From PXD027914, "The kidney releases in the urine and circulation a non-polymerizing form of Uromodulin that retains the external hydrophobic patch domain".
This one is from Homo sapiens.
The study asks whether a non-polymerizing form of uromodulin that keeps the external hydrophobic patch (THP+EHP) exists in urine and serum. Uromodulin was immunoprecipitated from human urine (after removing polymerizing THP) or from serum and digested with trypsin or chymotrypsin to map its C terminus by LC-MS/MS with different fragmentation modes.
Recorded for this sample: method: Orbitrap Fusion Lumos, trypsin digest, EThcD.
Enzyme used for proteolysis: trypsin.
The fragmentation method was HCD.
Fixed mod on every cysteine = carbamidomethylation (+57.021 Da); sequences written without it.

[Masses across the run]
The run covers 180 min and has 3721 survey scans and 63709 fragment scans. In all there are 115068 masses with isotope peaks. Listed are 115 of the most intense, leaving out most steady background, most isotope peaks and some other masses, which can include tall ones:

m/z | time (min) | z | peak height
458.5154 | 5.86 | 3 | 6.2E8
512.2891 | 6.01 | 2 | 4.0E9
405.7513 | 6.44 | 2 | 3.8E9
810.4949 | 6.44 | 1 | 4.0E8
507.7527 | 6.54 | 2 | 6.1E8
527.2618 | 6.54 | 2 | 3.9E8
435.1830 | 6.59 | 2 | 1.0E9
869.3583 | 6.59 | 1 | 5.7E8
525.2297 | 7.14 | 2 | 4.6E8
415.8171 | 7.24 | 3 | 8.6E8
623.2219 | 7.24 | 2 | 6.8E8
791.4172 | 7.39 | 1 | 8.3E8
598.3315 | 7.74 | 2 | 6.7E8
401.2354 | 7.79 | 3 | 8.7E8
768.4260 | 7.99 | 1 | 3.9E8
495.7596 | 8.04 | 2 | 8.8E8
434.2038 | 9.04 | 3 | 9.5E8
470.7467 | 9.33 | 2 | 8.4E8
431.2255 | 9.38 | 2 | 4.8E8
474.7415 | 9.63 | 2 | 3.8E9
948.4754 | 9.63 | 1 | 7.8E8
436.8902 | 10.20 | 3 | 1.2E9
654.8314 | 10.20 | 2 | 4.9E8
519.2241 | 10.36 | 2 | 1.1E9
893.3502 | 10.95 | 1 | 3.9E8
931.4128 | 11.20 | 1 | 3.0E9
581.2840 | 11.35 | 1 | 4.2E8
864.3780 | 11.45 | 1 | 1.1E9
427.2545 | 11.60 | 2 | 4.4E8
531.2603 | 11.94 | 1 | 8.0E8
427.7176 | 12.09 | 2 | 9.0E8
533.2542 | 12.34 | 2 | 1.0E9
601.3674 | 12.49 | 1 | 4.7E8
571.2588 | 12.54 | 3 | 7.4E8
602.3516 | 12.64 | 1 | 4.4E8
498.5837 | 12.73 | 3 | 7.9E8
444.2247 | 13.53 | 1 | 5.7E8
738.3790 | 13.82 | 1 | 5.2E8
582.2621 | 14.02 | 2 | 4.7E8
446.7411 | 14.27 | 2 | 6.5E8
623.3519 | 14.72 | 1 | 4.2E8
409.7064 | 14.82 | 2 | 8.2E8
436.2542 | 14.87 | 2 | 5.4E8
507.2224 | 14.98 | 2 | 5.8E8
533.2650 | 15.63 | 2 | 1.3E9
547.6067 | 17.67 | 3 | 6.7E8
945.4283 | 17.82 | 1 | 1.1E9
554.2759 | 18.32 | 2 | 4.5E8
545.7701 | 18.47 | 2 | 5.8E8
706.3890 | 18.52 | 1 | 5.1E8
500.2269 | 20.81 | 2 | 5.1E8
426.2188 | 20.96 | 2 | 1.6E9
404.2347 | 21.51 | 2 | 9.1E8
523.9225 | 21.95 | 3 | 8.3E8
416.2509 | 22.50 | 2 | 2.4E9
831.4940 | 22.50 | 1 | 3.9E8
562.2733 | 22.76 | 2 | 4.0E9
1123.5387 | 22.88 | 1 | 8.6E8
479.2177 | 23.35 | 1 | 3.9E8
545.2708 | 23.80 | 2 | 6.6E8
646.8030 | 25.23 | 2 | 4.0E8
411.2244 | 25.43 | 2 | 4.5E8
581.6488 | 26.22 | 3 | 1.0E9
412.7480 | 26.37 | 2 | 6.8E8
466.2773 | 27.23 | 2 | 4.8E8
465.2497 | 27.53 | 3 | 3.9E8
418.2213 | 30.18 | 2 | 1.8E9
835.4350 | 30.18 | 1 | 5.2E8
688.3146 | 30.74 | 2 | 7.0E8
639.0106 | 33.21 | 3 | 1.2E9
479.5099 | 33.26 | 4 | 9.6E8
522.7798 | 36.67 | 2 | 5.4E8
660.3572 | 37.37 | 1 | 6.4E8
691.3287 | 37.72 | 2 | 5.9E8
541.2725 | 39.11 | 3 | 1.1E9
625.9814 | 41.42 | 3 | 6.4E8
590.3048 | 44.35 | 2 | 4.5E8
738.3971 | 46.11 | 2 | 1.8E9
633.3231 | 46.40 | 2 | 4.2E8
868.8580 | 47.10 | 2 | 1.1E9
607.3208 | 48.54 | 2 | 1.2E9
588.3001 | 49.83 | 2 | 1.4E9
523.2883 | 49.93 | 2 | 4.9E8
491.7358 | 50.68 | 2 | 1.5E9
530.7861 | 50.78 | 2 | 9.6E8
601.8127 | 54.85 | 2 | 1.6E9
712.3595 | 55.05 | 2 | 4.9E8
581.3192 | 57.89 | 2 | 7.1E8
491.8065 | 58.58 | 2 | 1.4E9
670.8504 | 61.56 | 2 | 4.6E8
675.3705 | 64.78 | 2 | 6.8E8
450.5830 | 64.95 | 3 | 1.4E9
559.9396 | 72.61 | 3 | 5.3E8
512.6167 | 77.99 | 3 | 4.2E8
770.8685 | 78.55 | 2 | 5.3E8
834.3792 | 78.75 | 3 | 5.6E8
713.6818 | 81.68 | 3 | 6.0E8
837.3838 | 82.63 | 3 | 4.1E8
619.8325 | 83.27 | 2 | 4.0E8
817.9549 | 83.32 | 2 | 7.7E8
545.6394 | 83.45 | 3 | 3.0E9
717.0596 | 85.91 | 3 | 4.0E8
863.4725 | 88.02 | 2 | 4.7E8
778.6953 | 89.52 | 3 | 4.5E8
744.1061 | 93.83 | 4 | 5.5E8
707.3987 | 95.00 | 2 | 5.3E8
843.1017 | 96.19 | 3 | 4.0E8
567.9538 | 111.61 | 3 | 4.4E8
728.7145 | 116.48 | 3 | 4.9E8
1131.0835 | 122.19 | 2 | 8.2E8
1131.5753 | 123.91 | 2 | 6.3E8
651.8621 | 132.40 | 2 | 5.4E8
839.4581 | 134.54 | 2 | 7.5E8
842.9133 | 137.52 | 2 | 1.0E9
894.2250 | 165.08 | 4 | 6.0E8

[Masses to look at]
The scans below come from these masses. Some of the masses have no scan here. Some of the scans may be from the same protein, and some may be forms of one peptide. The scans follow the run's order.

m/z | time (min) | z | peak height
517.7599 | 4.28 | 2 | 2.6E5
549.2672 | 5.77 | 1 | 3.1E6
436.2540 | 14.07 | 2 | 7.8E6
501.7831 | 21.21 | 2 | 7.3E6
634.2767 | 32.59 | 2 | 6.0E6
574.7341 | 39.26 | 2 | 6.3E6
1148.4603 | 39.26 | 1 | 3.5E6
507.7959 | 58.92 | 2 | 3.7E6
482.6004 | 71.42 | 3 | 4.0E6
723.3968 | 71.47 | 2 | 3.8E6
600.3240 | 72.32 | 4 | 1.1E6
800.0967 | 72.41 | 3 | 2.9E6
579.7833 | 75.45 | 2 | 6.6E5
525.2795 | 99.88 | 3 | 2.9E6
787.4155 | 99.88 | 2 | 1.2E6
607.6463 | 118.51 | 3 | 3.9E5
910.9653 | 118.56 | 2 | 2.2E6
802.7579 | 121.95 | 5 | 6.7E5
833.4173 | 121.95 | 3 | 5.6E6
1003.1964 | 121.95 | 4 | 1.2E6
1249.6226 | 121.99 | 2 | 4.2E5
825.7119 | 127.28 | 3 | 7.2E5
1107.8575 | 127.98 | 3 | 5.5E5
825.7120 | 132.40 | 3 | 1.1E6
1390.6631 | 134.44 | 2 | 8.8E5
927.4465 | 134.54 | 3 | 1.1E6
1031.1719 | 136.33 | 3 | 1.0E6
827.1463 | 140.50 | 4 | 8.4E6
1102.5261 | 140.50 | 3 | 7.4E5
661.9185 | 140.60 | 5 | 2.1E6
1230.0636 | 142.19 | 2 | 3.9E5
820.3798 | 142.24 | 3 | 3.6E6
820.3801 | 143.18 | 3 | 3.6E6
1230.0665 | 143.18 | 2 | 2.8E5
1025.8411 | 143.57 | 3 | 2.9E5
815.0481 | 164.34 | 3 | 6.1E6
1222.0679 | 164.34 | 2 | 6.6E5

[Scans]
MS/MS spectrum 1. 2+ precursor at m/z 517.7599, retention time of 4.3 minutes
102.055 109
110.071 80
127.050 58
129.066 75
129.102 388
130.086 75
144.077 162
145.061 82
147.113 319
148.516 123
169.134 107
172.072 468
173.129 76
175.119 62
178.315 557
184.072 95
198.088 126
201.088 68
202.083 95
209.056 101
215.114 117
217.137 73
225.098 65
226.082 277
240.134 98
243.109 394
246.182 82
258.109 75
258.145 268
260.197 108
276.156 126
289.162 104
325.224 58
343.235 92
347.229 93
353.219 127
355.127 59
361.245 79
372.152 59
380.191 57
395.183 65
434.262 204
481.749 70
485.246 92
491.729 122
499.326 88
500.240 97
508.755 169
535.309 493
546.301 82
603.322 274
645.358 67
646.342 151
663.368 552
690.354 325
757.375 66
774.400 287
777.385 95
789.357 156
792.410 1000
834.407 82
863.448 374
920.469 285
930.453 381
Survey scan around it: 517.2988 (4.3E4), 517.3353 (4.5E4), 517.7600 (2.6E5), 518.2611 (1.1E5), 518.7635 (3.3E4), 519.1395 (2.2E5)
Assignment: NGAEQTSTVK
Confidence: 0.99
From: Membrane-bound transcription factor site-1 protease (MBTPS1, Q14703)
Marked peaks: 102.055: imm(E) | 129.066: int. GA | 129.102: y1-H2O | 130.086: y1-NH3 | 144.077: a2 | 147.113: y1 | 172.072: b2 | 201.088: int. AE | 215.114: a3 | 225.098: b3-H2O | 226.082: b3-NH3 | 243.109: b3 | 246.182: y2 | 258.109: int. EQ | 347.229: y3 | 355.127: b4-NH3 | 372.152: b4 | 434.262: y4 | 508.755: parent-H2O^2 | 535.309: y5 | 645.358: y6-H2O | 646.342: y6-NH3 | 663.368: y6 | 774.400: y7-H2O | 792.410: y7 | 863.448: y8 | 920.469: y9

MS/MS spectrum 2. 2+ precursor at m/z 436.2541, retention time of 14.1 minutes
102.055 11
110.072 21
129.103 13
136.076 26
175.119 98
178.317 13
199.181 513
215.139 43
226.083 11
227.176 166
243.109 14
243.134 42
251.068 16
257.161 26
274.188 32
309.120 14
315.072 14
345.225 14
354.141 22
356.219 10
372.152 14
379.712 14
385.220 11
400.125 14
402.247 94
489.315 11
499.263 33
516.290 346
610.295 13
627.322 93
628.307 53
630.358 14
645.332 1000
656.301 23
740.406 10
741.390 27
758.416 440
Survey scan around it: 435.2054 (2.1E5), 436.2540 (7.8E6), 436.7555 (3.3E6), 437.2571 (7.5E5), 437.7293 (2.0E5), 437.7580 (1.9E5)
Assignment: ILENGAVR
Confidence: 0.99
From: Beta-2-glycoprotein 1 (APOH, P02749)
Marked peaks: 102.055: imm(E) | 175.119: y1 | 199.181: a2 | 215.139: int. LE-CO | 227.176: b2 | 243.109: int. NGA | 243.134: int. LE | 257.161: y2-NH3 | 274.188: y2 | 345.225: y3 | 356.219: b3 | 372.152: int. ENGA | 379.712: y7^2 | 385.220: y4-NH3 | 402.247: y4 | 499.263: y5-NH3 | 516.290: y5 | 627.322: y6-H2O | 628.307: y6-NH3 | 645.332: y6 | 740.406: y7-H2O | 741.390: y7-NH3 | 758.416: y7

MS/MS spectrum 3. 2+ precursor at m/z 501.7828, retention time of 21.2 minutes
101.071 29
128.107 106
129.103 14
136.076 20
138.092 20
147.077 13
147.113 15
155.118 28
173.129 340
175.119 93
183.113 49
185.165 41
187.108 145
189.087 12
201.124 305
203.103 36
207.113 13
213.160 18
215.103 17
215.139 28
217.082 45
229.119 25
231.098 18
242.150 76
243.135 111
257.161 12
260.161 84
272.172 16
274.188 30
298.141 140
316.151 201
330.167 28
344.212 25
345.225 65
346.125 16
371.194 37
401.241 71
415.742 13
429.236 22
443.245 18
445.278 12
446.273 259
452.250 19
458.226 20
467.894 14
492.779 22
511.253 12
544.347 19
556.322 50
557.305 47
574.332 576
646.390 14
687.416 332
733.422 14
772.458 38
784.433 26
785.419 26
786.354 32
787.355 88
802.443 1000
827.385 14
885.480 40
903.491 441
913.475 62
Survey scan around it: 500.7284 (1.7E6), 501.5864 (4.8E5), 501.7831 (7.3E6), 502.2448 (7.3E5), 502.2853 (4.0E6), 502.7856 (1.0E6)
Assignment: VTDIQTAVR
Confidence: 0.99
From: Prosaposin (PSAP, P07602)
Marked peaks: 101.071: imm(Q) | 173.129: a2 | 175.119: y1 | 183.113: b2-H2O | 189.087: int. TD-CO | 201.124: b2 | 217.082: int. TD | 229.119: int. DI | 242.150: int. IQ | 257.161: y2-NH3 | 274.188: y2 | 298.141: b3-H2O | 316.151: b3 | 330.167: int. TDI | 344.212: y6^2 | 345.225: y3 | 401.241: a4 | 429.236: b4 | 443.245: y8-H2O^2 | 446.273: y4 | 452.250: y8^2 | 458.226: int. TDIQ | 492.779: parent-H2O^2 | 556.322: y5-H2O | 557.305: y5-NH3 | 574.332: y5 | 687.416: y6 | 784.433: y7-H2O | 785.419: y7-NH3 | 802.443: y7 | 885.480: y8-H2O | 903.491: y8

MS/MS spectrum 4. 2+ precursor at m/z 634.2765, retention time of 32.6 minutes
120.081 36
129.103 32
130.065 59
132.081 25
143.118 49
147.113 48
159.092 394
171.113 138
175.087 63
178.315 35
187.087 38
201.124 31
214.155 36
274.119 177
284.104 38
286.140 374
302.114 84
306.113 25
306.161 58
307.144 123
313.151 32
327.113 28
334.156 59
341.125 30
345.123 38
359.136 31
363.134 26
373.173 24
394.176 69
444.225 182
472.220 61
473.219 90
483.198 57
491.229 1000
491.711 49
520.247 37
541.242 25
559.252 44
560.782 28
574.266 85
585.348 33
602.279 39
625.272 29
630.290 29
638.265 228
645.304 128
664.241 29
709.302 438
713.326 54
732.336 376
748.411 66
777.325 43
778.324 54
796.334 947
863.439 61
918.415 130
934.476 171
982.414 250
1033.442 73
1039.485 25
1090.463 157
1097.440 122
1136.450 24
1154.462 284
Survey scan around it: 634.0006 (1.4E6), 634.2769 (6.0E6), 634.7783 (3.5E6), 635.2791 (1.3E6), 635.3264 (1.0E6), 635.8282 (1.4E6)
Assignment: LGN[+0.9840]WSAM[+15.9949]PSCK
Confidence: 0.99
From: Beta-2-glycoprotein 1 (APOH, P02749)
Marked peaks: 129.103: y1-H2O | 143.118: a2 | 147.113: y1 | 159.092: imm(W) | 171.113: b2 | 274.119: int. WS | 286.140: b3 | 302.114: int. N[+0.9840]W | 306.113: int. SAM[+15.9949] | 307.144: y2 | 327.113: int. PSC-H2O | 345.123: int. PSC | 359.136: int. GN[+0.9840]W | 394.176: y3 | 444.225: a4 | 472.220: b4 | 473.219: y4-H2O | 483.198: y8-NH3^2 | 491.229: y4 | 491.711: y8^2 | 541.242: b5-H2O | 559.252: b5 | 574.266: y5-CH4SO | 602.279: parent-CH4SO^2 | 625.272: parent-H2O^2 | 630.290: b6 | 638.265: y5 | 645.304: y6-CH4SO | 709.302: y6 | 713.326: b7-CH4SO | 732.336: y7-CH4SO | 777.325: b7 | 778.324: y7-H2O | 796.334: y7 | 918.415: y8-CH4SO | 982.414: y8 | 1033.442: y9-CH4SO | 1090.463: y10-CH4SO | 1097.440: y9 | 1136.450: y10-H2O | 1154.462: y10

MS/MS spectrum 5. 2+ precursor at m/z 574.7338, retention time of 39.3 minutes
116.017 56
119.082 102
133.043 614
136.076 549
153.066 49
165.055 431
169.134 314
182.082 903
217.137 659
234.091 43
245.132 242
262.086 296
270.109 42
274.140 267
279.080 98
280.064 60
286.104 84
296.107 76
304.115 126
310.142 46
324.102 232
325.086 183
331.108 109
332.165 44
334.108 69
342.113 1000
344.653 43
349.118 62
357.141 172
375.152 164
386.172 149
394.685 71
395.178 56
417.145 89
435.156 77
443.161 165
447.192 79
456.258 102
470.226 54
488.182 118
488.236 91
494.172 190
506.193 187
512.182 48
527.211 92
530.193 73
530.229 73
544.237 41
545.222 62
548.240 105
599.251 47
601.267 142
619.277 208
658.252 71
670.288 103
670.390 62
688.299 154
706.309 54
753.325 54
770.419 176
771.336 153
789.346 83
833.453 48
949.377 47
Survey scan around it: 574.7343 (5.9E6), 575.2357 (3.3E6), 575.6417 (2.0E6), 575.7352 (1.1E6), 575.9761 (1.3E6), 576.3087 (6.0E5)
Assignment: IMSDTASTCY
Confidence: 0.99
Marked peaks: 133.043: imm(C(cam)) | 136.076: imm(Y) | 182.082: y1 | 217.137: a2 | 234.091: int. TC-CO | 245.132: b2 | 262.086: int. TC | 286.104: int. SDT-H2O | 304.115: int. SDT | 324.102: y2-H2O | 331.108: int. STC-H2O | 332.165: b3 | 334.108: int. MSD | 342.113: y2 | 349.118: int. STC | 375.152: int. SDTA | 435.156: int. MSDT | 443.161: y3 | 447.192: b4 | 512.182: y4-H2O | 530.193: y4 | 530.229: b5-H2O | 548.240: b5 | 601.267: b6-H2O | 619.277: b6 | 688.299: b7-H2O | 706.309: b7 | 789.346: b8-H2O | 949.377: b9-H2O

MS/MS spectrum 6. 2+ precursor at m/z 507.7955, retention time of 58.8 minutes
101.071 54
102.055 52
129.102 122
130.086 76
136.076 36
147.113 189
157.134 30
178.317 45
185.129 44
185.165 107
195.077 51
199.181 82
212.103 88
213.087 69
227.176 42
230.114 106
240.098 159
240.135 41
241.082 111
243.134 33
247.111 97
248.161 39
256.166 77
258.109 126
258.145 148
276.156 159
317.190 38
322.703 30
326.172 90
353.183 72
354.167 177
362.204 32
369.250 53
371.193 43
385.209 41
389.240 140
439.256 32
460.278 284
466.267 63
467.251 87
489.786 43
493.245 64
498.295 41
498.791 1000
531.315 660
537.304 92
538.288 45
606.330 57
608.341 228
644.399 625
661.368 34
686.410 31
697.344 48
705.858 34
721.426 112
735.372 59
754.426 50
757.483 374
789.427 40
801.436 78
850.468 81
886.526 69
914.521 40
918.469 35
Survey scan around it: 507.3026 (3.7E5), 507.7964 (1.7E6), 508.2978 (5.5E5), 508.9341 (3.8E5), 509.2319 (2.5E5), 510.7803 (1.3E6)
Assignment: QEILAALEK
Confidence: 0.99
From: Prosaposin (PSAP, P07602)
Marked peaks: 101.071: a1 | 102.055: imm(E) | 129.102: y1-H2O | 130.086: y1-NH3 | 147.113: y1 | 157.134: int. LA-CO | 185.129: int. LA | 199.181: int. IL-CO | 227.176: int. IL | 230.114: a2 | 240.098: b2-H2O | 241.082: b2-NH3 | 243.134: int. EI | 256.166: int. LAA | 258.109: b2 | 258.145: y2-H2O | 276.156: y2 | 322.703: y6^2 | 353.183: b3-H2O | 354.167: b3-NH3 | 369.250: int. ILAA | 371.193: b3 | 385.209: int. AALE | 389.240: y3 | 460.278: y4 | 466.267: b4-H2O | 467.251: b4-NH3 | 498.791: parent-H2O^2 | 531.315: y5 | 537.304: b5-H2O | 538.288: b5-NH3 | 608.341: b6-H2O | 644.399: y6 | 721.426: b7-H2O | 757.483: y7 | 850.468: b8-H2O | 886.526: y8

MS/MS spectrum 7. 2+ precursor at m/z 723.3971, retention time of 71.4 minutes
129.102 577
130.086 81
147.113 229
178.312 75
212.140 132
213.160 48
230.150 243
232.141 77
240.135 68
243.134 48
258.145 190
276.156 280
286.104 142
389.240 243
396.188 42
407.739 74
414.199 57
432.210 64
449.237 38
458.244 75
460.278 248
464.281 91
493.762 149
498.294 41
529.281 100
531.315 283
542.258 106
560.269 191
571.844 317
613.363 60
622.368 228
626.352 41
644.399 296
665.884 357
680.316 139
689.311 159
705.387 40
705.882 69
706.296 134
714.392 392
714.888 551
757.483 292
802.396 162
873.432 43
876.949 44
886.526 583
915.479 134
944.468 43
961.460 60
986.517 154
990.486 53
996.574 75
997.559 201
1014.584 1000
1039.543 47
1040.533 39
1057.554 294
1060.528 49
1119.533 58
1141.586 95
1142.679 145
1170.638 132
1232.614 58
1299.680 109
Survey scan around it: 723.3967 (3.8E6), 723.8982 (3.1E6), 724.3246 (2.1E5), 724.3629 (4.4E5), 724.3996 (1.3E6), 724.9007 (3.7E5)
Against scan 6, the neutral mass is about 431.20 Da heavier. The peaks in common include scan 6's y1, y2, y3, y4, y5, y6, y7 and y8. Moved by the same mass: that scan's b2 to 689.311 (b6 here), b3 to 802.396 (b7 here).
Assignment: N[+0.9840]STKQEILAALEK
Confidence: 0.99
From: Prosaposin (PSAP, P07602)
Marked peaks: 129.102: y1-H2O | 130.086: y1-NH3 | 147.113: y1 | 212.140: int. TK-H2O | 230.150: int. TK | 243.134: int. EI | 258.145: y2-H2O | 276.156: y2 | 286.104: b3-H2O | 389.240: y3 | 414.199: b4-H2O | 432.210: b4 | 449.237: b8-H2O^2 | 458.244: b8^2 | 460.278: y4 | 493.762: b9^2 | 529.281: b10^2 | 531.315: y5 | 542.258: b5-H2O | 560.269: b5 | 571.844: y10^2 | 613.363: y11-H2O^2 | 622.368: y11^2 | 644.399: y6 | 665.884: y12^2 | 689.311: b6 | 714.392: parent-H2O^2 | 714.888: parent-NH3^2 | 757.483: y7 | 802.396: b7 | 886.526: y8 | 915.479: b8 | 986.517: b9 | 996.574: y9-H2O | 997.559: y9-NH3 | 1014.584: y9 | 1039.543: b10-H2O | 1040.533: b10-NH3 | 1057.554: b10 | 1142.679: y10 | 1170.638: b11 | 1299.680: b12

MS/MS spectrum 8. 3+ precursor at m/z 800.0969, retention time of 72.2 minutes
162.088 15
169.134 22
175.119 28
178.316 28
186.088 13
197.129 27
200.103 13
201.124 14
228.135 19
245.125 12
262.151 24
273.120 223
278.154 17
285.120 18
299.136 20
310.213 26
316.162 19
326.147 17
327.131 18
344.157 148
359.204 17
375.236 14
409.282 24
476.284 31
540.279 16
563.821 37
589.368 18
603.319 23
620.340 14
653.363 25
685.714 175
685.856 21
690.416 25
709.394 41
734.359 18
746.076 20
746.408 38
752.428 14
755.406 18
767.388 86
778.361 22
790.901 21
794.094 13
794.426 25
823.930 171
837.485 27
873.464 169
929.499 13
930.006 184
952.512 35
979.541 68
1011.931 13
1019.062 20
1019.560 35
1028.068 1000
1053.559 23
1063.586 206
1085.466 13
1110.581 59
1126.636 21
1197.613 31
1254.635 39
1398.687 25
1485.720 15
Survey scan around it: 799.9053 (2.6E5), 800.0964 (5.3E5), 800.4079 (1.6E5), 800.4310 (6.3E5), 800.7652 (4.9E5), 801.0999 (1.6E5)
Assignment: SGQAPVLVIYEDSKRPSGIPER
Confidence: 0.99
From: Immunoglobulin lambda variable 3-10 (IGLV3-10, A0A075B6K4)
Marked peaks: 169.134: int. PV-CO | 175.119: y1 | 186.088: int. GQ | 197.129: int. PV | 200.103: int. QA | 245.125: a3 | 273.120: b3 | 310.213: int. PVL | 316.162: a4 | 326.147: b4-H2O | 327.131: b4-NH3 | 344.157: b4 | 409.282: int. PVLV | 540.279: b6 | 563.821: y10^2 | 653.363: b7 | 685.856: y12^2 | 709.394: y19^3 | 752.428: b8 | 755.406: y7 | 767.388: y13^2 | 794.094: parent-H2O^3 | 794.426: parent-NH3^3 | 823.930: y14^2 | 873.464: y15^2 | 930.006: y16^2 | 979.541: y17^2 | 1019.062: y18-H2O^2 | 1019.560: y18-NH3^2 | 1028.068: y18^2 | 1063.586: y19^2 | 1126.636: y10 | 1254.635: b12-H2O

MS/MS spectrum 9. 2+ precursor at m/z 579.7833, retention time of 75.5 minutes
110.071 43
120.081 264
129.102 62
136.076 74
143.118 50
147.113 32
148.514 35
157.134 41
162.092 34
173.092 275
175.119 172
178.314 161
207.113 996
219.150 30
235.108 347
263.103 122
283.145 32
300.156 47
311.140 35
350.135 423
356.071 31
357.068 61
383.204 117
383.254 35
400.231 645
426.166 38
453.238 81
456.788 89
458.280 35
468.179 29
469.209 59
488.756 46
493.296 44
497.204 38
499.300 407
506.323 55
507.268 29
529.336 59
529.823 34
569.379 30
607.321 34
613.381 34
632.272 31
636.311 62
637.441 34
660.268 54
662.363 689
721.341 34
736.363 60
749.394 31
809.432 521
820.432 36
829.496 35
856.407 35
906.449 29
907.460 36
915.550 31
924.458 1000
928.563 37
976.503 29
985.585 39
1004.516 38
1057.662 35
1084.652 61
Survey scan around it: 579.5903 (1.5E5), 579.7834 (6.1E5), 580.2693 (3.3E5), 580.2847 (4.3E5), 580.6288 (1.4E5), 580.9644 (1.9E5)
Assignment: SFDFYVPQR
Confidence: 0.99
From: Out at first protein homolog (OAF, Q86UD1)
Marked peaks: 120.081: imm(F) | 136.076: imm(Y) | 175.119: y1 | 207.113: a2 | 235.108: b2 | 263.103: int. FD | 283.145: int. FY-CO | 311.140: int. FY | 350.135: b3 | 383.204: y3-NH3 | 400.231: y3 | 426.166: int. DFY | 469.209: a4 | 497.204: b4 | 499.300: y4 | 632.272: a5 | 660.268: b5 | 662.363: y5 | 809.432: y6 | 906.449: y7-H2O | 924.458: y7

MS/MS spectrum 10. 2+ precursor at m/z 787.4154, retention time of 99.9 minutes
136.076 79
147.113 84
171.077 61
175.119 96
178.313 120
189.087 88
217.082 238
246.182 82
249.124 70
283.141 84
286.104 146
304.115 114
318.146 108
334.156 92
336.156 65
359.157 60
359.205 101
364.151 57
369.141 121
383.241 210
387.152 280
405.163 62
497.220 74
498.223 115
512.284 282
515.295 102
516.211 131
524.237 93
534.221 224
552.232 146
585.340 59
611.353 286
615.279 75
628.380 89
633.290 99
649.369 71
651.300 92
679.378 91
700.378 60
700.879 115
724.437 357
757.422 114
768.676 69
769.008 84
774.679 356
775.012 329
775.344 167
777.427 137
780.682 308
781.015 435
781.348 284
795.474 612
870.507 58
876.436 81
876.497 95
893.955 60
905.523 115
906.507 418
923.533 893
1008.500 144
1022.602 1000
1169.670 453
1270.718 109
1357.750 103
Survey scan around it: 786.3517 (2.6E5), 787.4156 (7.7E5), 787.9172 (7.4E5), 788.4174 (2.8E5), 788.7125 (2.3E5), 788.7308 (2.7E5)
Assignment: TN[+0.9840]STFVQALVEHVK
Confidence: 0.98
From: Prosaposin (PSAP, P07602)
Marked peaks: 147.113: y1 | 189.087: a2 | 217.082: b2 | 246.182: y2 | 249.124: int. TF | 286.104: b3-H2O | 304.115: b3 | 318.146: int. STF-H2O | 336.156: int. STF | 383.241: y3 | 387.152: b4-H2O | 405.163: b4 | 512.284: y4 | 524.237: a5 | 534.221: b5-H2O | 552.232: b5 | 585.340: y10^2 | 611.353: y5 | 633.290: b6-H2O | 651.300: b6 | 679.378: y12^2 | 724.437: y6 | 795.474: y7 | 905.523: y8-H2O | 906.507: y8-NH3 | 923.533: y8 | 1022.602: y9 | 1169.670: y10 | 1270.718: y11 | 1357.750: y12

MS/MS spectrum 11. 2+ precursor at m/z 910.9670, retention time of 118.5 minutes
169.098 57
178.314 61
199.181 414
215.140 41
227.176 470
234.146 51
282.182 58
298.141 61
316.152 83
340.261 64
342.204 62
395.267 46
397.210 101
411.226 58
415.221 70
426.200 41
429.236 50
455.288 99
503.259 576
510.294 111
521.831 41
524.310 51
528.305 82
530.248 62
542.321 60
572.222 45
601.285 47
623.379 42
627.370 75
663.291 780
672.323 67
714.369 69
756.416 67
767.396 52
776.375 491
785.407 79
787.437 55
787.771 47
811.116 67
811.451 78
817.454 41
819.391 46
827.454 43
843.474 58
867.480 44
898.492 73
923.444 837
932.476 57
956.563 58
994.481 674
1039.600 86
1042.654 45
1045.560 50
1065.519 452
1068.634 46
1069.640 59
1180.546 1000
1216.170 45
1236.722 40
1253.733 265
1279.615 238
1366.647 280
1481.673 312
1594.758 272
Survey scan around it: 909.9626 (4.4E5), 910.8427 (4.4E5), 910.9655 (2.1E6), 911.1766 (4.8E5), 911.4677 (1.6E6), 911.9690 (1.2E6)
Assignment: IILDSVDAAFICPGSSR
Confidence: 0.99
From: Hemopexin (HPX, P02790)
Marked peaks: 199.181: a2 | 227.176: b2 | 298.141: int. LDS-H2O | 316.152: int. LDS | 340.261: b3 | 342.204: int. ILD | 415.221: int. LDSV | 429.236: int. ILDS | 455.288: b4 | 503.259: y5 | 524.310: b5-H2O | 542.321: b5 | 623.379: b6-H2O | 663.291: y6 | 756.416: b7 | 776.375: y7 | 827.454: b8 | 898.492: b9 | 923.444: y8 | 994.481: y9 | 1045.560: b10 | 1065.519: y10 | 1180.546: y11 | 1279.615: y12 | 1366.647: y13 | 1481.673: y14 | 1594.758: y15

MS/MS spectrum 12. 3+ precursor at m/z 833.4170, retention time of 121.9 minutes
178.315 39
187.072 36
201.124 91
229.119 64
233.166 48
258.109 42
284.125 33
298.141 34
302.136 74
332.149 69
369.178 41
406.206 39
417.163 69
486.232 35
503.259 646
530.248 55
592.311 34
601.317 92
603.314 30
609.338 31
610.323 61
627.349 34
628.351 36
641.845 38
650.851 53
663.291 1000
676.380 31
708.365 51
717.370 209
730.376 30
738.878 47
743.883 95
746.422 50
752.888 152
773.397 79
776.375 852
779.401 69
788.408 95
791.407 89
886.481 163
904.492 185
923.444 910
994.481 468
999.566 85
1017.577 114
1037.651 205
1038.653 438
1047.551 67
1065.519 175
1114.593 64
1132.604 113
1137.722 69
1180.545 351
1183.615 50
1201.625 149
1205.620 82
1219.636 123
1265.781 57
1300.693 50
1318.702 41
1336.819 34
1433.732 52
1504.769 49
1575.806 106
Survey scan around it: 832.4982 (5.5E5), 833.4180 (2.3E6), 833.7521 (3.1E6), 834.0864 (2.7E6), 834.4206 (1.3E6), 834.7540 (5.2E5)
Against scan 11, the neutral mass is about 677.31 Da heavier. Recurring here: that scan's y5, y6, y7, y8, y9, y10 and y11. Moved by the same mass: scan 11's b2 to 904.492 (b9 here), b3 to 1017.577 (b10 here), b4 to 1132.604 (b11 here), b5 to 1219.636 (b12 here), b7 to 1433.732 (b14 here).
Assignment: EVGTPHGIILDSVDAAFICPGSSR
Confidence: 0.99
From: Hemopexin (HPX, P02790)
Marked peaks: 187.072: int. DA | 201.124: a2 | 229.119: b2 | 258.109: int. DAA | 284.125: int. DSV-H2O | 302.136: int. DSV | 332.149: y6^2 | 369.178: b4-H2O | 406.206: y4 | 417.163: int. DSVD | 486.232: y5-NH3 | 503.259: y5 | 601.317: b12-H2O^2 | 610.323: b12^2 | 650.851: b13-H2O^2 | 663.291: y6 | 708.365: b14-H2O^2 | 717.370: b14^2 | 743.883: b15-H2O^2 | 752.888: b15^2 | 773.397: b8-H2O | 776.375: y7 | 779.401: b16-H2O^2 | 788.408: b16^2 | 791.407: b8 | 886.481: b9-H2O | 904.492: b9 | 923.444: y8 | 994.481: y9 | 999.566: b10-H2O | 1017.577: b10 | 1065.519: y10 | 1114.593: b11-H2O | 1132.604: b11 | 1180.545: y11 | 1201.625: b12-H2O | 1219.636: b12 | 1300.693: b13-H2O | 1318.702: b13 | 1433.732: b14 | 1504.769: b15 | 1575.806: b16

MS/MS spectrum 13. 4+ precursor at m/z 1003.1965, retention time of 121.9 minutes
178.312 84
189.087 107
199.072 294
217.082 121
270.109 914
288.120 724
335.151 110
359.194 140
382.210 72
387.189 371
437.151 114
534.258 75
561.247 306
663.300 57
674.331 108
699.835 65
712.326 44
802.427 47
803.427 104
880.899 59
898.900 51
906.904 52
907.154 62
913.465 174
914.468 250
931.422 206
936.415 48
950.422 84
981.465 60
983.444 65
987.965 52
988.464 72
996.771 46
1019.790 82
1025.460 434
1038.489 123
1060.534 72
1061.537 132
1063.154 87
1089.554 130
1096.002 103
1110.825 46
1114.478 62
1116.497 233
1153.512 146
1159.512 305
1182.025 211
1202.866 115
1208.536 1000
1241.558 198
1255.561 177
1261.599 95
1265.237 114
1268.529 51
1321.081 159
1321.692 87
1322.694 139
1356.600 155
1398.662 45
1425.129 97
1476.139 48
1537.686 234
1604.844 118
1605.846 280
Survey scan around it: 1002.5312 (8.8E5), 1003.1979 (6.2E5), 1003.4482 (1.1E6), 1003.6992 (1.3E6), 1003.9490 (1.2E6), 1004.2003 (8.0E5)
Assignment: DTAVFECLPQHAMFGNDTITCTTHGN[+0.9840]WTKLPECR at M+1
Confidence: 0.90
From: Beta-2-glycoprotein 1 (APOH, P02749)
Marked peaks: 189.087: a2 | 199.072: b2-H2O | 217.082: b2 | 270.109: b3-H2O | 288.120: b3 | 335.151: y2 | 359.194: a4 | 387.189: b4 | 437.151: int. FEC | 534.258: b5 | 561.247: y4 | 663.300: b6 | 674.331: y5 | 699.835: y11^2 | 712.326: int. PQHAMF | 802.427: y6 | 803.427: y6+i | 880.899: y14^2 | 931.422: y15^2 | 936.415: b8 | 987.965: y16^2 | 988.464: y16^2+i | 1038.489: y17^2 | 1089.554: y8 | 1096.002: y18^2 | 1116.497: b20-NH3^2 | 1261.599: y10 | 1398.662: y11

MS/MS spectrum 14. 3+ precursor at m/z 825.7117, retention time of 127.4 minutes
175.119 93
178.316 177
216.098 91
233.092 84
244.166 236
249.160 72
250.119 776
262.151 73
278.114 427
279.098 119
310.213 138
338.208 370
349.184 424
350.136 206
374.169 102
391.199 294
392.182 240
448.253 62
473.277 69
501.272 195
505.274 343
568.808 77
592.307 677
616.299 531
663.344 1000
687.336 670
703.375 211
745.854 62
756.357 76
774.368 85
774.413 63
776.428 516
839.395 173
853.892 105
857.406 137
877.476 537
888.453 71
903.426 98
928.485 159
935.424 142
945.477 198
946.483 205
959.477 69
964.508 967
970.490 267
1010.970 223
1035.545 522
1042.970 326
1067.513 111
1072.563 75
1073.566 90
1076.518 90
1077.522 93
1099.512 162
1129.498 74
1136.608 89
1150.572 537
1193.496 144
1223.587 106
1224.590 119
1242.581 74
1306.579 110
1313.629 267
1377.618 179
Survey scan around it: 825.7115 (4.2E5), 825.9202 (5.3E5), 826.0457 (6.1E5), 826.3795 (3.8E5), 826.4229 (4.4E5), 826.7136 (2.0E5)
Assignment: NYISQYSEIAIQMM[+15.9949]MHM[+15.9949]QPK
Confidence: 0.20
Other possibilities: NYISQYSEIAIQMM[+15.9949]M[+15.9949]HMQPK (prob. 0.15); NYISQYSEIAIQM[+15.9949]M[+15.9949]MHMQPK (prob. 0.15); NYISQYSEIAIQM[+15.9949]MMHM[+15.9949]QPK (prob. 0.15); another sequence or form (prob. 0.35)
Localization is not certain.
From: Prosaposin (PSAP, P07602), if the peptide is right
Marked peaks (best match): 244.166: y2 | 250.119: a2 | 278.114: b2 | 374.169: b3-NH3 | 391.199: b3 | 745.854: y12^2 | 853.892: y14^2 | 903.426: y15-CH4SO^2 | 935.424: y15^2 | 1010.970: y17-CH4SO^2 | 1042.970: y17^2 | 1067.513: y18-CH4SO^2 | 1099.512: y18^2 | 1129.498: y9-CH4SO | 1193.496: y9 | 1242.581: y10-CH4SO | 1306.579: y10 | 1377.618: y11

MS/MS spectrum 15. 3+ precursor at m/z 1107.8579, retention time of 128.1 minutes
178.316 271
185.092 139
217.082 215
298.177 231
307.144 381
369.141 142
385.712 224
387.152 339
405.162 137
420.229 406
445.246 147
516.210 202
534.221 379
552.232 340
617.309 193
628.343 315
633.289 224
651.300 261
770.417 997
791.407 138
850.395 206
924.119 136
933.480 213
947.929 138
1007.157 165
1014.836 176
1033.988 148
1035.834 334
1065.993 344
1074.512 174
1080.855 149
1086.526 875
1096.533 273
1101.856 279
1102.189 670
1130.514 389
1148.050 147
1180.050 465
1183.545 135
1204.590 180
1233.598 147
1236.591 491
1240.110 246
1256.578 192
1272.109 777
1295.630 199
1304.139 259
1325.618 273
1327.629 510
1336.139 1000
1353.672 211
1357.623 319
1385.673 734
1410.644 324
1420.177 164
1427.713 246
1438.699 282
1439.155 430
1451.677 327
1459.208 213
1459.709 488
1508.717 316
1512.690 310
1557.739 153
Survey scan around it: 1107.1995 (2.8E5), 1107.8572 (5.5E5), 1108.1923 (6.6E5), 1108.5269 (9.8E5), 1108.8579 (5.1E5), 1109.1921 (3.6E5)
Assignment: TN[+0.9840]STFVQALVEHVKEECDRLGP[+15.9949]GMADICK
Confidence: 0.45
Other possibilities: TN[+0.9840]STFVQALVEHVKEECDRLGPGM[+15.9949]ADICK (prob. 0.45)
Localization is not certain.
From: Prosaposin (PSAP, P07602)
Marked peaks (best match): 217.082: b2 | 307.144: y2 | 387.152: b4-H2O | 405.162: b4 | 420.229: y3 | 534.221: b5-H2O | 552.232: b5 | 617.309: y11^2 | 633.289: b6-H2O | 651.300: b6 | 850.395: b8 | 947.929: y16^2 | 1035.834: y27^3 | 1065.993: y18^2 | 1101.856: parent-H2O^3 | 1102.189: parent-NH3^3 | 1130.514: y19^2 | 1180.050: y20^2 | 1236.591: y21^2 | 1272.109: y22^2 | 1327.629: y23-NH3^2 | 1336.139: y23^2 | 1385.673: y24^2 | 1427.713: b13 | 1451.677: b26^2 | 1459.208: y25^2 | 1459.709: y25^2+i

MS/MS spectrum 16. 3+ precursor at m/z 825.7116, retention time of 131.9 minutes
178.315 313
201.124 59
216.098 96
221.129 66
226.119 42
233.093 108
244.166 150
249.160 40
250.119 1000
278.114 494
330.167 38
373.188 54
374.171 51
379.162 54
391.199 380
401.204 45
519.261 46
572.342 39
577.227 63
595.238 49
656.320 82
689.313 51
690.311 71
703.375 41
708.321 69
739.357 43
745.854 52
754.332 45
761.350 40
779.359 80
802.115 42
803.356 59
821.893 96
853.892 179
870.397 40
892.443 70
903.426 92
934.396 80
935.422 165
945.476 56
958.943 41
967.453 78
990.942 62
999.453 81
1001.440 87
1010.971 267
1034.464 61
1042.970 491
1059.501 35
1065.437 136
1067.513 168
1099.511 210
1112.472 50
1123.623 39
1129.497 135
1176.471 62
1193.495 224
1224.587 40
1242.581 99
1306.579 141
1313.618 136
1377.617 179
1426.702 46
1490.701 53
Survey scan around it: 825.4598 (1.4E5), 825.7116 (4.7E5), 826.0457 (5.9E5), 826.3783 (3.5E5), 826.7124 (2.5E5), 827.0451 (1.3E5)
Assignment: NYISQYSEIAIQMMM[+15.9949]HM[+15.9949]QPK
Confidence: 0.95
From: Prosaposin (PSAP, P07602)
Marked peaks: 201.124: int. IS | 216.098: int. SQ | 226.119: int. QP | 244.166: y2 | 250.119: a2 | 278.114: b2 | 330.167: int. SEI | 373.188: b3-H2O | 374.171: b3-NH3 | 379.162: int. SQY | 391.199: b3 | 401.204: int. SEIA | 519.261: y4 | 656.320: y5 | 689.313: y11^2 | 739.357: y6-CH4SO | 745.854: y12^2 | 803.356: y6 | 821.893: y14-CH4SO^2 | 853.892: y14^2 | 870.397: y7-CH4SO | 903.426: y15-CH4SO^2 | 934.396: y7 | 935.422: y15^2 | 967.453: y16-CH4SO^2 | 990.942: y16-NH3^2 | 999.453: y16^2 | 1001.440: y8-CH4SO | 1010.971: y17-CH4SO^2 | 1034.464: y17-NH3^2 | 1042.970: y17^2 | 1065.437: y8 | 1067.513: y18-CH4SO^2 | 1099.511: y18^2 | 1129.497: y9-CH4SO | 1176.471: y9-NH3 | 1193.495: y9 | 1242.581: y10-CH4SO | 1306.579: y10 | 1313.618: y11-CH4SO | 1377.617: y11 | 1426.702: y12-CH4SO | 1490.701: y12

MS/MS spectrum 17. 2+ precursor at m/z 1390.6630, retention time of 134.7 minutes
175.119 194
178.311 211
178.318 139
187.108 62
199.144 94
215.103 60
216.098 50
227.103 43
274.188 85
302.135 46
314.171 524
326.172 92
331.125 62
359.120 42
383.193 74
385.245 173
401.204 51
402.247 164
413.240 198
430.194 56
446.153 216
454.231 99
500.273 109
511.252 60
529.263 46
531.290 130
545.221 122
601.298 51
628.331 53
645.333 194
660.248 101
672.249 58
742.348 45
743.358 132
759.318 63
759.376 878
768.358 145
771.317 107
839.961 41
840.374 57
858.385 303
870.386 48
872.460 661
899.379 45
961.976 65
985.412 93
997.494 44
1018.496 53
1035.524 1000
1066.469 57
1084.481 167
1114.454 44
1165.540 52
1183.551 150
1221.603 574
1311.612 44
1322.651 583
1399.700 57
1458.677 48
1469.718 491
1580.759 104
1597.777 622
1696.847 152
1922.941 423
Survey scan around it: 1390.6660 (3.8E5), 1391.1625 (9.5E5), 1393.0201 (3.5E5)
Assignment: VVDVSQDDPEVQFTWYINNEQVR
Confidence: 0.99
Marked peaks: 175.119: y1 | 187.108: int. VS | 199.144: b2 | 215.103: int. VD | 216.098: int. SQ | 227.103: int. PE | 274.188: y2 | 302.135: int. DVS | 314.171: b3 | 326.172: int. PEV | 331.125: int. SQD | 359.120: int. QDD | 385.245: a4 | 401.204: int. VDVS | 402.247: y3 | 413.240: b4 | 430.194: int. DVSQ | 446.153: int. SQDD | 454.231: int. PEVQ | 500.273: b5 | 531.290: y4 | 601.298: int. PEVQF | 628.331: b6 | 645.333: y5 | 742.348: y6-NH3 | 743.358: b7 | 759.376: y6 | 840.374: b8-H2O | 858.385: b8 | 872.460: y7 | 961.976: y15^2 | 1018.496: y8-NH3 | 1035.524: y8 | 1066.469: b10-H2O | 1084.481: b10 | 1165.540: b11-H2O | 1183.551: b11 | 1221.603: y9 | 1311.612: b12 | 1322.651: y10 | 1458.677: b13 | 1469.718: y11 | 1580.759: y12-NH3 | 1597.777: y12 | 1696.847: y13 | 1922.941: y15

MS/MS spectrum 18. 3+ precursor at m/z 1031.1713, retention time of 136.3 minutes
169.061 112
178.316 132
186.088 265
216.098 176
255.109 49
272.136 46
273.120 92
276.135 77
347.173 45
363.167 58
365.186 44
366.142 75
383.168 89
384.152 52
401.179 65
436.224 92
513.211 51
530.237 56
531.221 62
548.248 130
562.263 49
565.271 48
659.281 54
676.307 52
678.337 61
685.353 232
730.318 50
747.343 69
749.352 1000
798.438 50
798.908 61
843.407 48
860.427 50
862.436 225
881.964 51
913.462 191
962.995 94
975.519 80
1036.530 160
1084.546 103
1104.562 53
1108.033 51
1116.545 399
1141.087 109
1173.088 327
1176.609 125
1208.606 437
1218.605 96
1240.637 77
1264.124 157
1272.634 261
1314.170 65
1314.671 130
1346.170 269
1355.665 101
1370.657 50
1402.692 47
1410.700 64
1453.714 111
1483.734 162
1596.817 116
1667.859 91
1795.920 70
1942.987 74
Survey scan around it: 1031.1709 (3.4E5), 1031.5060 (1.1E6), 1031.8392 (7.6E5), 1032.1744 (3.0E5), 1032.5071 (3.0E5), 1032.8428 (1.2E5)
Assignment: GQSQFQALCFVTQLQHNEIIPSEAM[+15.9949]AK
Confidence: 0.99
From: Out at first protein homolog (OAF, Q86UD1)
Marked peaks: 169.061: b2-NH3 | 186.088: b2 | 216.098: int. QS | 255.109: b3-H2O | 273.120: b3 | 276.135: int. QF | 347.173: y3-H2O | 363.167: int. SQF | 365.186: y3 | 383.168: b4-H2O | 384.152: b4-NH3 | 401.179: b4 | 436.224: y4 | 530.237: b5-H2O | 531.221: b5-NH3 | 548.248: b5 | 565.271: y5 | 659.281: b6-NH3 | 676.307: b6 | 678.337: y12^2 | 685.353: y7-CH4SO | 730.318: b7-NH3 | 747.343: b7 | 749.352: y7 | 798.438: y8-CH4SO | 798.908: y14^2 | 843.407: b8-NH3 | 860.427: b8 | 862.436: y8 | 913.462: y16^2 | 962.995: y17^2 | 975.519: y9 | 1036.530: y18^2 | 1084.546: y19-CH4SO^2 | 1104.562: y10 | 1108.033: y19-NH3^2 | 1116.545: y19^2 | 1141.087: y20-CH4SO^2 | 1173.088: y20^2 | 1176.609: y21-CH4SO^2 | 1208.606: y21^2 | 1218.605: y11 | 1240.637: y22-CH4SO^2 | 1264.124: b22^2 | 1272.634: y22^2 | 1314.170: y23-CH4SO^2 | 1314.671: y23-CH4SO^2+i | 1346.170: y23^2 | 1355.665: y12 | 1453.714: y25^2 | 1483.734: y13 | 1596.817: y14

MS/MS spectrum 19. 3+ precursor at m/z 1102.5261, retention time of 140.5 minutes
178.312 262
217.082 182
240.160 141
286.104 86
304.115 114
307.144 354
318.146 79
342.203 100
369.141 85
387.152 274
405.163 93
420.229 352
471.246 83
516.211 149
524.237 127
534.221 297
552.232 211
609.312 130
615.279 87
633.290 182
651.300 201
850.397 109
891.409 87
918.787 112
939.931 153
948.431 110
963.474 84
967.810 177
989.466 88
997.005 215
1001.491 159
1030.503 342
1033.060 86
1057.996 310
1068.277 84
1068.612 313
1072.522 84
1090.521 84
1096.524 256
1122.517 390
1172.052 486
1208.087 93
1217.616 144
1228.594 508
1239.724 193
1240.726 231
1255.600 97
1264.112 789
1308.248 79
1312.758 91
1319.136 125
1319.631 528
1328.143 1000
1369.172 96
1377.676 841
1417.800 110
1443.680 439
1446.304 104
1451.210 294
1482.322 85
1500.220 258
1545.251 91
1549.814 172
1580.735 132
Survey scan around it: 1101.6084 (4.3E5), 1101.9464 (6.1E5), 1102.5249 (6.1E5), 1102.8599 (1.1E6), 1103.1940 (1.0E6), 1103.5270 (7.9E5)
Against scan 10, this peptide measures about 1731.74 Da heavier. The peaks in common include scan 10's b2, b3, b4, b5 and b6. Shifted by that mass, divided by the ion's charge: scan 10's y10^2 to 1451.210 (y25^2 here), y12^2 to 1545.251 (y27^2 here).
Assignment: TN[+0.9840]STFVQALVEHVKEECDRLGPGMADICK
Confidence: 0.98
From: Prosaposin (PSAP, P07602)
Marked peaks: 217.082: b2 | 286.104: b3-H2O | 304.115: b3 | 307.144: y2 | 342.203: int. LVE | 387.152: b4-H2O | 405.163: b4 | 420.229: y3 | 524.237: a5 | 534.221: b5-H2O | 552.232: b5 | 609.312: y11^2 | 633.290: b6-H2O | 651.300: b6 | 850.397: b8 | 891.409: y8 | 939.931: y16^2 | 948.431: y9 | 963.474: b9 | 989.466: y17^2 | 1001.491: y26^3 | 1030.503: y27^3 | 1057.996: y18^2 | 1096.524: parent-H2O^3 | 1122.517: y19^2 | 1172.052: y20^2 | 1208.087: b21^2 | 1217.616: y11 | 1228.594: y21^2 | 1255.600: y22-NH3^2 | 1264.112: y22^2 | 1319.136: y23-H2O^2 | 1319.631: y23-NH3^2 | 1328.143: y23^2 | 1369.172: y24-NH3^2 | 1377.676: y24^2 | 1443.680: b26^2 | 1451.210: y25^2 | 1500.220: b27^2 | 1545.251: y27^2

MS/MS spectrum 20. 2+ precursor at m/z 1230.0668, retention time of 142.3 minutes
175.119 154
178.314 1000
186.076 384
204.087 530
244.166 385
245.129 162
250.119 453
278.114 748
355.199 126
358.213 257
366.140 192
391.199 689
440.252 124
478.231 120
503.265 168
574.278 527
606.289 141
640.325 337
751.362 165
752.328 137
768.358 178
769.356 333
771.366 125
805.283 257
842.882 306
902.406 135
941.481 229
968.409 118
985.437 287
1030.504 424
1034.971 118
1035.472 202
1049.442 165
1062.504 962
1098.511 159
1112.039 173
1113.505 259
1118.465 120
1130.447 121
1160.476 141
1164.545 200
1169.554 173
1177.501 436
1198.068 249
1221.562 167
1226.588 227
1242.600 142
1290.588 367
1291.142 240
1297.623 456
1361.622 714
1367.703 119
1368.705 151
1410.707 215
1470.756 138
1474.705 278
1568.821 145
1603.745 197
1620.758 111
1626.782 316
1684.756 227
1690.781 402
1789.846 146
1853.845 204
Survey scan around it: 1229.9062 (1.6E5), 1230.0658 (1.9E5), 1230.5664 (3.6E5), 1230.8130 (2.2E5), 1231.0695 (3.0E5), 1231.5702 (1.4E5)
Relative to scan 16, the neutral mass is about 15.99 Da lighter. Recurring here: scan 16's b2, b3 and y2. Moved by the same mass: scan 16's y4 to 503.265, y5 to 640.325, y8 to 1049.442, y9 to 1177.501, y10 to 1290.588.
Assignment: NYISQYSEIAIQM[+15.9949]MMHMQPK
Confidence: 0.85
Other possibilities: NYISQYSEIAIQMM[+15.9949]MHMQPK (prob. 0.15)
Localization is not certain.
From: Prosaposin (PSAP, P07602)
Marked peaks (best match): 244.166: y2 | 250.119: a2 | 278.114: b2 | 355.199: y3-NH3 | 391.199: b3 | 478.231: b4 | 503.265: y4 | 606.289: b5 | 640.325: y5 | 752.328: b6-NH3 | 769.356: b6 | 771.366: y6 | 902.406: y7 | 968.409: b8-NH3 | 985.437: b8 | 1034.971: y17^2 | 1035.472: y17^2+i | 1049.442: y8 | 1098.511: b9 | 1113.505: y9-CH4SO | 1160.476: y9-NH3 | 1169.554: b10 | 1177.501: y9 | 1198.068: parent-CH4SO^2 | 1221.562: parent-NH3^2 | 1226.588: y10-CH4SO | 1290.588: y10 | 1297.623: y11-CH4SO | 1361.622: y11 | 1410.707: y12-CH4SO | 1474.705: y12 | 1603.745: y13 | 1626.782: y14-CH4SO | 1690.781: y14 | 1789.846: y15-CH4SO | 1853.845: y15

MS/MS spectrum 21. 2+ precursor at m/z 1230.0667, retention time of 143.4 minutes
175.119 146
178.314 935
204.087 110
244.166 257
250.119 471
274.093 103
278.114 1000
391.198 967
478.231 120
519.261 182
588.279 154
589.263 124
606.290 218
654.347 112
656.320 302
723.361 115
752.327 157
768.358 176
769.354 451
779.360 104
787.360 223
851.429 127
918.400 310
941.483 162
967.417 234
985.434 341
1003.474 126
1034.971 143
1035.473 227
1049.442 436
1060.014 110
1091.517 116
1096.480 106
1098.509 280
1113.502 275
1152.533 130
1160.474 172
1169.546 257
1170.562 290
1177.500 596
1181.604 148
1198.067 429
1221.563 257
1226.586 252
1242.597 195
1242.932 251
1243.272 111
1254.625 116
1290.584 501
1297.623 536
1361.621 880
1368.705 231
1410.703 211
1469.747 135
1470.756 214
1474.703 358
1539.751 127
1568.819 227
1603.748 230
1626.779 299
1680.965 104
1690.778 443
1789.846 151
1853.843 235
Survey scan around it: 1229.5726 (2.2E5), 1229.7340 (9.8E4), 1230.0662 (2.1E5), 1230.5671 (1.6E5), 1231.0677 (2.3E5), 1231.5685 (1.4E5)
The same precursor as scan 20. A modification may sit on another residue here, which would move the fragments between the two sites. Recurring here: scan 20's y9, y10, y11, y12, y13, y14, y15 and y17^2.
Assignment: NYISQYSEIAIQMMMHM[+15.9949]QPK
Confidence: 0.99
From: Prosaposin (PSAP, P07602)
Marked peaks: 244.166: y2 | 250.119: a2 | 278.114: b2 | 391.198: b3 | 478.231: b4 | 519.261: y4 | 588.279: b5-H2O | 589.263: b5-NH3 | 606.290: b5 | 656.320: y5 | 723.361: y6-CH4SO | 752.327: b6-NH3 | 769.354: b6 | 787.360: y6 | 918.400: y7 | 967.417: b8-H2O | 985.434: b8 | 1034.971: y17^2 | 1035.473: y17^2+i | 1049.442: y8 | 1091.517: y18^2 | 1098.509: b9 | 1113.502: y9-CH4SO | 1152.533: b10-NH3 | 1160.474: y9-NH3 | 1169.546: b10 | 1177.500: y9 | 1198.067: parent-CH4SO^2 | 1221.563: parent-NH3^2 | 1226.586: y10-CH4SO | 1290.584: y10 | 1297.623: y11-CH4SO | 1361.621: y11 | 1410.703: b12 | 1474.703: y12 | 1539.751: y13-CH4SO | 1603.748: y13 | 1626.779: y14-CH4SO | 1690.778: y14 | 1789.846: y15-CH4SO | 1853.843: y15

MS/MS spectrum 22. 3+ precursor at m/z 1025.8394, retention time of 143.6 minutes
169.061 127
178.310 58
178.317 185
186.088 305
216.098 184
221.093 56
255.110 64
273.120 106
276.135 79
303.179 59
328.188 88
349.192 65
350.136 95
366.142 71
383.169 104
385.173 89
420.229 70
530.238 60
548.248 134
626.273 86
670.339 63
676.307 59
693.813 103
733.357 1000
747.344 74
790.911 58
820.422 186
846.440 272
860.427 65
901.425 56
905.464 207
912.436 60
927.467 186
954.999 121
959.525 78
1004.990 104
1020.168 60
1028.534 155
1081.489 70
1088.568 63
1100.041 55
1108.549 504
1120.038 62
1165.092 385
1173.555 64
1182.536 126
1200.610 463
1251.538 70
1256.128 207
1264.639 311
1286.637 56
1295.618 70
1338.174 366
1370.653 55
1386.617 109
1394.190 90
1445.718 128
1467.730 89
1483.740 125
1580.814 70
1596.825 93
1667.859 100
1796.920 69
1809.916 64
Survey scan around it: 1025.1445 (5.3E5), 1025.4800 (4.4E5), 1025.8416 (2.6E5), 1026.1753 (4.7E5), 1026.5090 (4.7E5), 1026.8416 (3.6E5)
Relative to scan 18, the neutral mass is about 16.00 Da lighter. Shared peaks include scan 18's b2, b3, b5, b6, b7 and b8. Moved by the same mass: that scan's y3 to 349.192, y4 to 420.229, y7 to 733.357, y8 to 846.440, y9 to 959.525.
Assignment: GQSQFQALCFVTQLQHNEIIPSEAMAK
Confidence: 0.99
From: Out at first protein homolog (OAF, Q86UD1)
Marked peaks: 169.061: b2-NH3 | 186.088: b2 | 216.098: int. QS | 255.110: b3-H2O | 273.120: b3 | 276.135: int. QF | 349.192: y3 | 383.169: b4-H2O | 385.173: int. PSEA | 420.229: y4 | 530.238: b5-H2O | 548.248: b5 | 670.339: y12^2 | 676.307: b6 | 733.357: y7 | 747.344: b7 | 790.911: y14^2 | 846.440: y8 | 860.427: b8 | 905.464: y16^2 | 954.999: y17^2 | 959.525: y9 | 1020.168: parent-NH3^3 | 1028.534: y18^2 | 1088.568: y10 | 1100.041: y19-NH3^2 | 1108.549: y19^2 | 1165.092: y20^2 | 1200.610: y21^2 | 1256.128: y22-NH3^2 | 1264.639: y22^2 | 1338.174: y23^2 | 1445.718: y25^2 | 1467.730: y13 | 1580.814: y14 | 1809.916: y16

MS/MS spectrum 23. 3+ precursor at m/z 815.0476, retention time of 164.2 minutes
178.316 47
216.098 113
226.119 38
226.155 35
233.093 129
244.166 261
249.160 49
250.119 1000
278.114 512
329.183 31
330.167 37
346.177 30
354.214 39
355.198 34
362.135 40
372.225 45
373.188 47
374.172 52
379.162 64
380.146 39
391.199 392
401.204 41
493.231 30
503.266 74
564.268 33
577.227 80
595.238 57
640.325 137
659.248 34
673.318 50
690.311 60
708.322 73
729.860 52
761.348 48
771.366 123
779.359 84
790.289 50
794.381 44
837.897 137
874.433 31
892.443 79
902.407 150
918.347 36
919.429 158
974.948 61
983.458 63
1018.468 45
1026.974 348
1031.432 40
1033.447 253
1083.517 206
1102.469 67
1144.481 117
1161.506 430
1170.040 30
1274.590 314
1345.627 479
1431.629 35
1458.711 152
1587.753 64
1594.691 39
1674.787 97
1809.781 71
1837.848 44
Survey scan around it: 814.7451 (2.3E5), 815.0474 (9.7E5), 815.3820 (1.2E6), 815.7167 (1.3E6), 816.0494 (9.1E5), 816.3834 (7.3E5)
Compared with scan 21, this peptide measures about 16.00 Da lighter. Shared peaks include that scan's b2, b3 and y2. Shifted by that mass: scan 21's y4 to 503.266, y5 to 640.325, y6 to 771.366, y7 to 902.407, y8 to 1033.447.
Assignment: NYISQYSEIAIQMMMHMQPK
Confidence: 0.99
From: Prosaposin (PSAP, P07602)
Marked peaks: 216.098: int. SQ | 226.119: int. QP | 226.155: y2-H2O | 244.166: y2 | 250.119: a2 | 278.114: b2 | 329.183: int. ISQ | 330.167: int. SEI | 354.214: y3-H2O | 355.198: y3-NH3 | 362.135: int. YSE-H2O | 372.225: y3 | 373.188: b3-H2O | 374.172: b3-NH3 | 379.162: int. SQY | 380.146: int. YSE | 391.199: b3 | 401.204: int. SEIA | 493.231: int. YSEI | 503.266: y4 | 640.325: y5 | 673.318: y11^2 | 729.860: y12^2 | 771.366: y6 | 794.381: y13^2 | 837.897: y14^2 | 902.407: y7 | 919.429: y15^2 | 974.948: y16-NH3^2 | 983.458: y16^2 | 1018.468: y17-NH3^2 | 1026.974: y17^2 | 1033.447: y8 | 1083.517: y18^2 | 1144.481: y9-NH3 | 1161.506: y9 | 1274.590: y10 | 1345.627: y11 | 1458.711: y12 | 1587.753: y13 | 1674.787: y14 | 1837.848: y15

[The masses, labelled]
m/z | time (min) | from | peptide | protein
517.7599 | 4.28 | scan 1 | NGAEQTSTVK | MBTPS1
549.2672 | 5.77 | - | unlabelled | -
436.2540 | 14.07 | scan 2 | ILENGAVR | APOH
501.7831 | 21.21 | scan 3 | VTDIQTAVR | PSAP
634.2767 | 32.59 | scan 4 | LGN[+0.9840]WSAM[+15.9949]PSCK | APOH
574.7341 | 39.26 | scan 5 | IMSDTASTCY | -
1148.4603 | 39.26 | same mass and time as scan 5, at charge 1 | IMSDTASTCY | -
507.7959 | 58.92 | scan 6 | QEILAALEK | PSAP
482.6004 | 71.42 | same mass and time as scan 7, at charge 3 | N[+0.9840]STKQEILAALEK | PSAP
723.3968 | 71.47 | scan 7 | N[+0.9840]STKQEILAALEK | PSAP
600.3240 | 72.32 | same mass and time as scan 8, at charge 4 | SGQAPVLVIYEDSKRPSGIPER | IGLV3-10
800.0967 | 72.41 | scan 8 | SGQAPVLVIYEDSKRPSGIPER | IGLV3-10
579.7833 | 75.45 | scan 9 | SFDFYVPQR | OAF
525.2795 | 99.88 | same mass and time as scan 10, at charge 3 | TN[+0.9840]STFVQALVEHVK | PSAP
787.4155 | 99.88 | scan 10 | TN[+0.9840]STFVQALVEHVK | PSAP
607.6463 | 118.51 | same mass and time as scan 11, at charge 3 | IILDSVDAAFICPGSSR | HPX
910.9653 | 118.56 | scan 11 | IILDSVDAAFICPGSSR | HPX
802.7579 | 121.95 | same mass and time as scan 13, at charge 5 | DTAVFECLPQHAMFGNDTITCTTHGN[+0.9840]WTKLPECR at M+1 | APOH
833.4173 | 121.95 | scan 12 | EVGTPHGIILDSVDAAFICPGSSR | HPX
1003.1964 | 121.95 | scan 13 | DTAVFECLPQHAMFGNDTITCTTHGN[+0.9840]WTKLPECR at M+1 | APOH
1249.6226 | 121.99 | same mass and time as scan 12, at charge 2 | EVGTPHGIILDSVDAAFICPGSSR | HPX
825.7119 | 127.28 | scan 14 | NYISQYSEIAIQMM[+15.9949]MHM[+15.9949]QPK (only a guess) | PSAP, if the peptide is right
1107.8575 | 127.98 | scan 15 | TN[+0.9840]STFVQALVEHVKEECDRLGP[+15.9949]GMADICK (site uncertain) | PSAP
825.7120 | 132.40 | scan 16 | NYISQYSEIAIQMMM[+15.9949]HM[+15.9949]QPK | PSAP
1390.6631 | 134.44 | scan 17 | VVDVSQDDPEVQFTWYINNEQVR | -
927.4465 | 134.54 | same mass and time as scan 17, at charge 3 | VVDVSQDDPEVQFTWYINNEQVR | -
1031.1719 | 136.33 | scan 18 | GQSQFQALCFVTQLQHNEIIPSEAM[+15.9949]AK | OAF
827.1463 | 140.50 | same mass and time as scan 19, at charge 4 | TN[+0.9840]STFVQALVEHVKEECDRLGPGMADICK | PSAP
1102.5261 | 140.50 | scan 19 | TN[+0.9840]STFVQALVEHVKEECDRLGPGMADICK | PSAP
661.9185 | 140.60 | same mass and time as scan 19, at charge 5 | TN[+0.9840]STFVQALVEHVKEECDRLGPGMADICK | PSAP
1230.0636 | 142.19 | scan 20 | NYISQYSEIAIQM[+15.9949]MMHMQPK (site uncertain) | PSAP
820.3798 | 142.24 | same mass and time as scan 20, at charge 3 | NYISQYSEIAIQM[+15.9949]MMHMQPK (site uncertain) | PSAP
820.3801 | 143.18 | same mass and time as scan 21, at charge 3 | NYISQYSEIAIQMMMHM[+15.9949]QPK | PSAP
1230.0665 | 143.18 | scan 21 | NYISQYSEIAIQMMMHM[+15.9949]QPK | PSAP
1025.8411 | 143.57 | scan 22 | GQSQFQALCFVTQLQHNEIIPSEAMAK | OAF
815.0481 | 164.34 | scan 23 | NYISQYSEIAIQMMMHMQPK | PSAP
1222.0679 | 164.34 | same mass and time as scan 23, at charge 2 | NYISQYSEIAIQMMMHMQPK | PSAP

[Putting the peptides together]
- Scans 2, 4 and 13: 3 peptides of Beta-2-glycoprotein 1 (APOH, P02749). These scans cover residues 89-96, 168-201 and 251-261 of its 345 residues.
- Scans 3, 6, 7, 10, 15, 16, 19, 20, 21 and 23: 6 peptides of Prosaposin (PSAP, P07602). These scans cover residues 205-262 and 426-438 of its 524 residues. Scan 14 may belong here too.
- Scans 9, 18 and 22: 2 peptides of Out at first protein homolog (OAF, Q86UD1). These scans cover residues 93-119 and 253-261 of its 273 residues.
- Scans 11 and 12: 2 peptides of Hemopexin (HPX, P02790). These scans cover residues 348-371 of its 462 residues.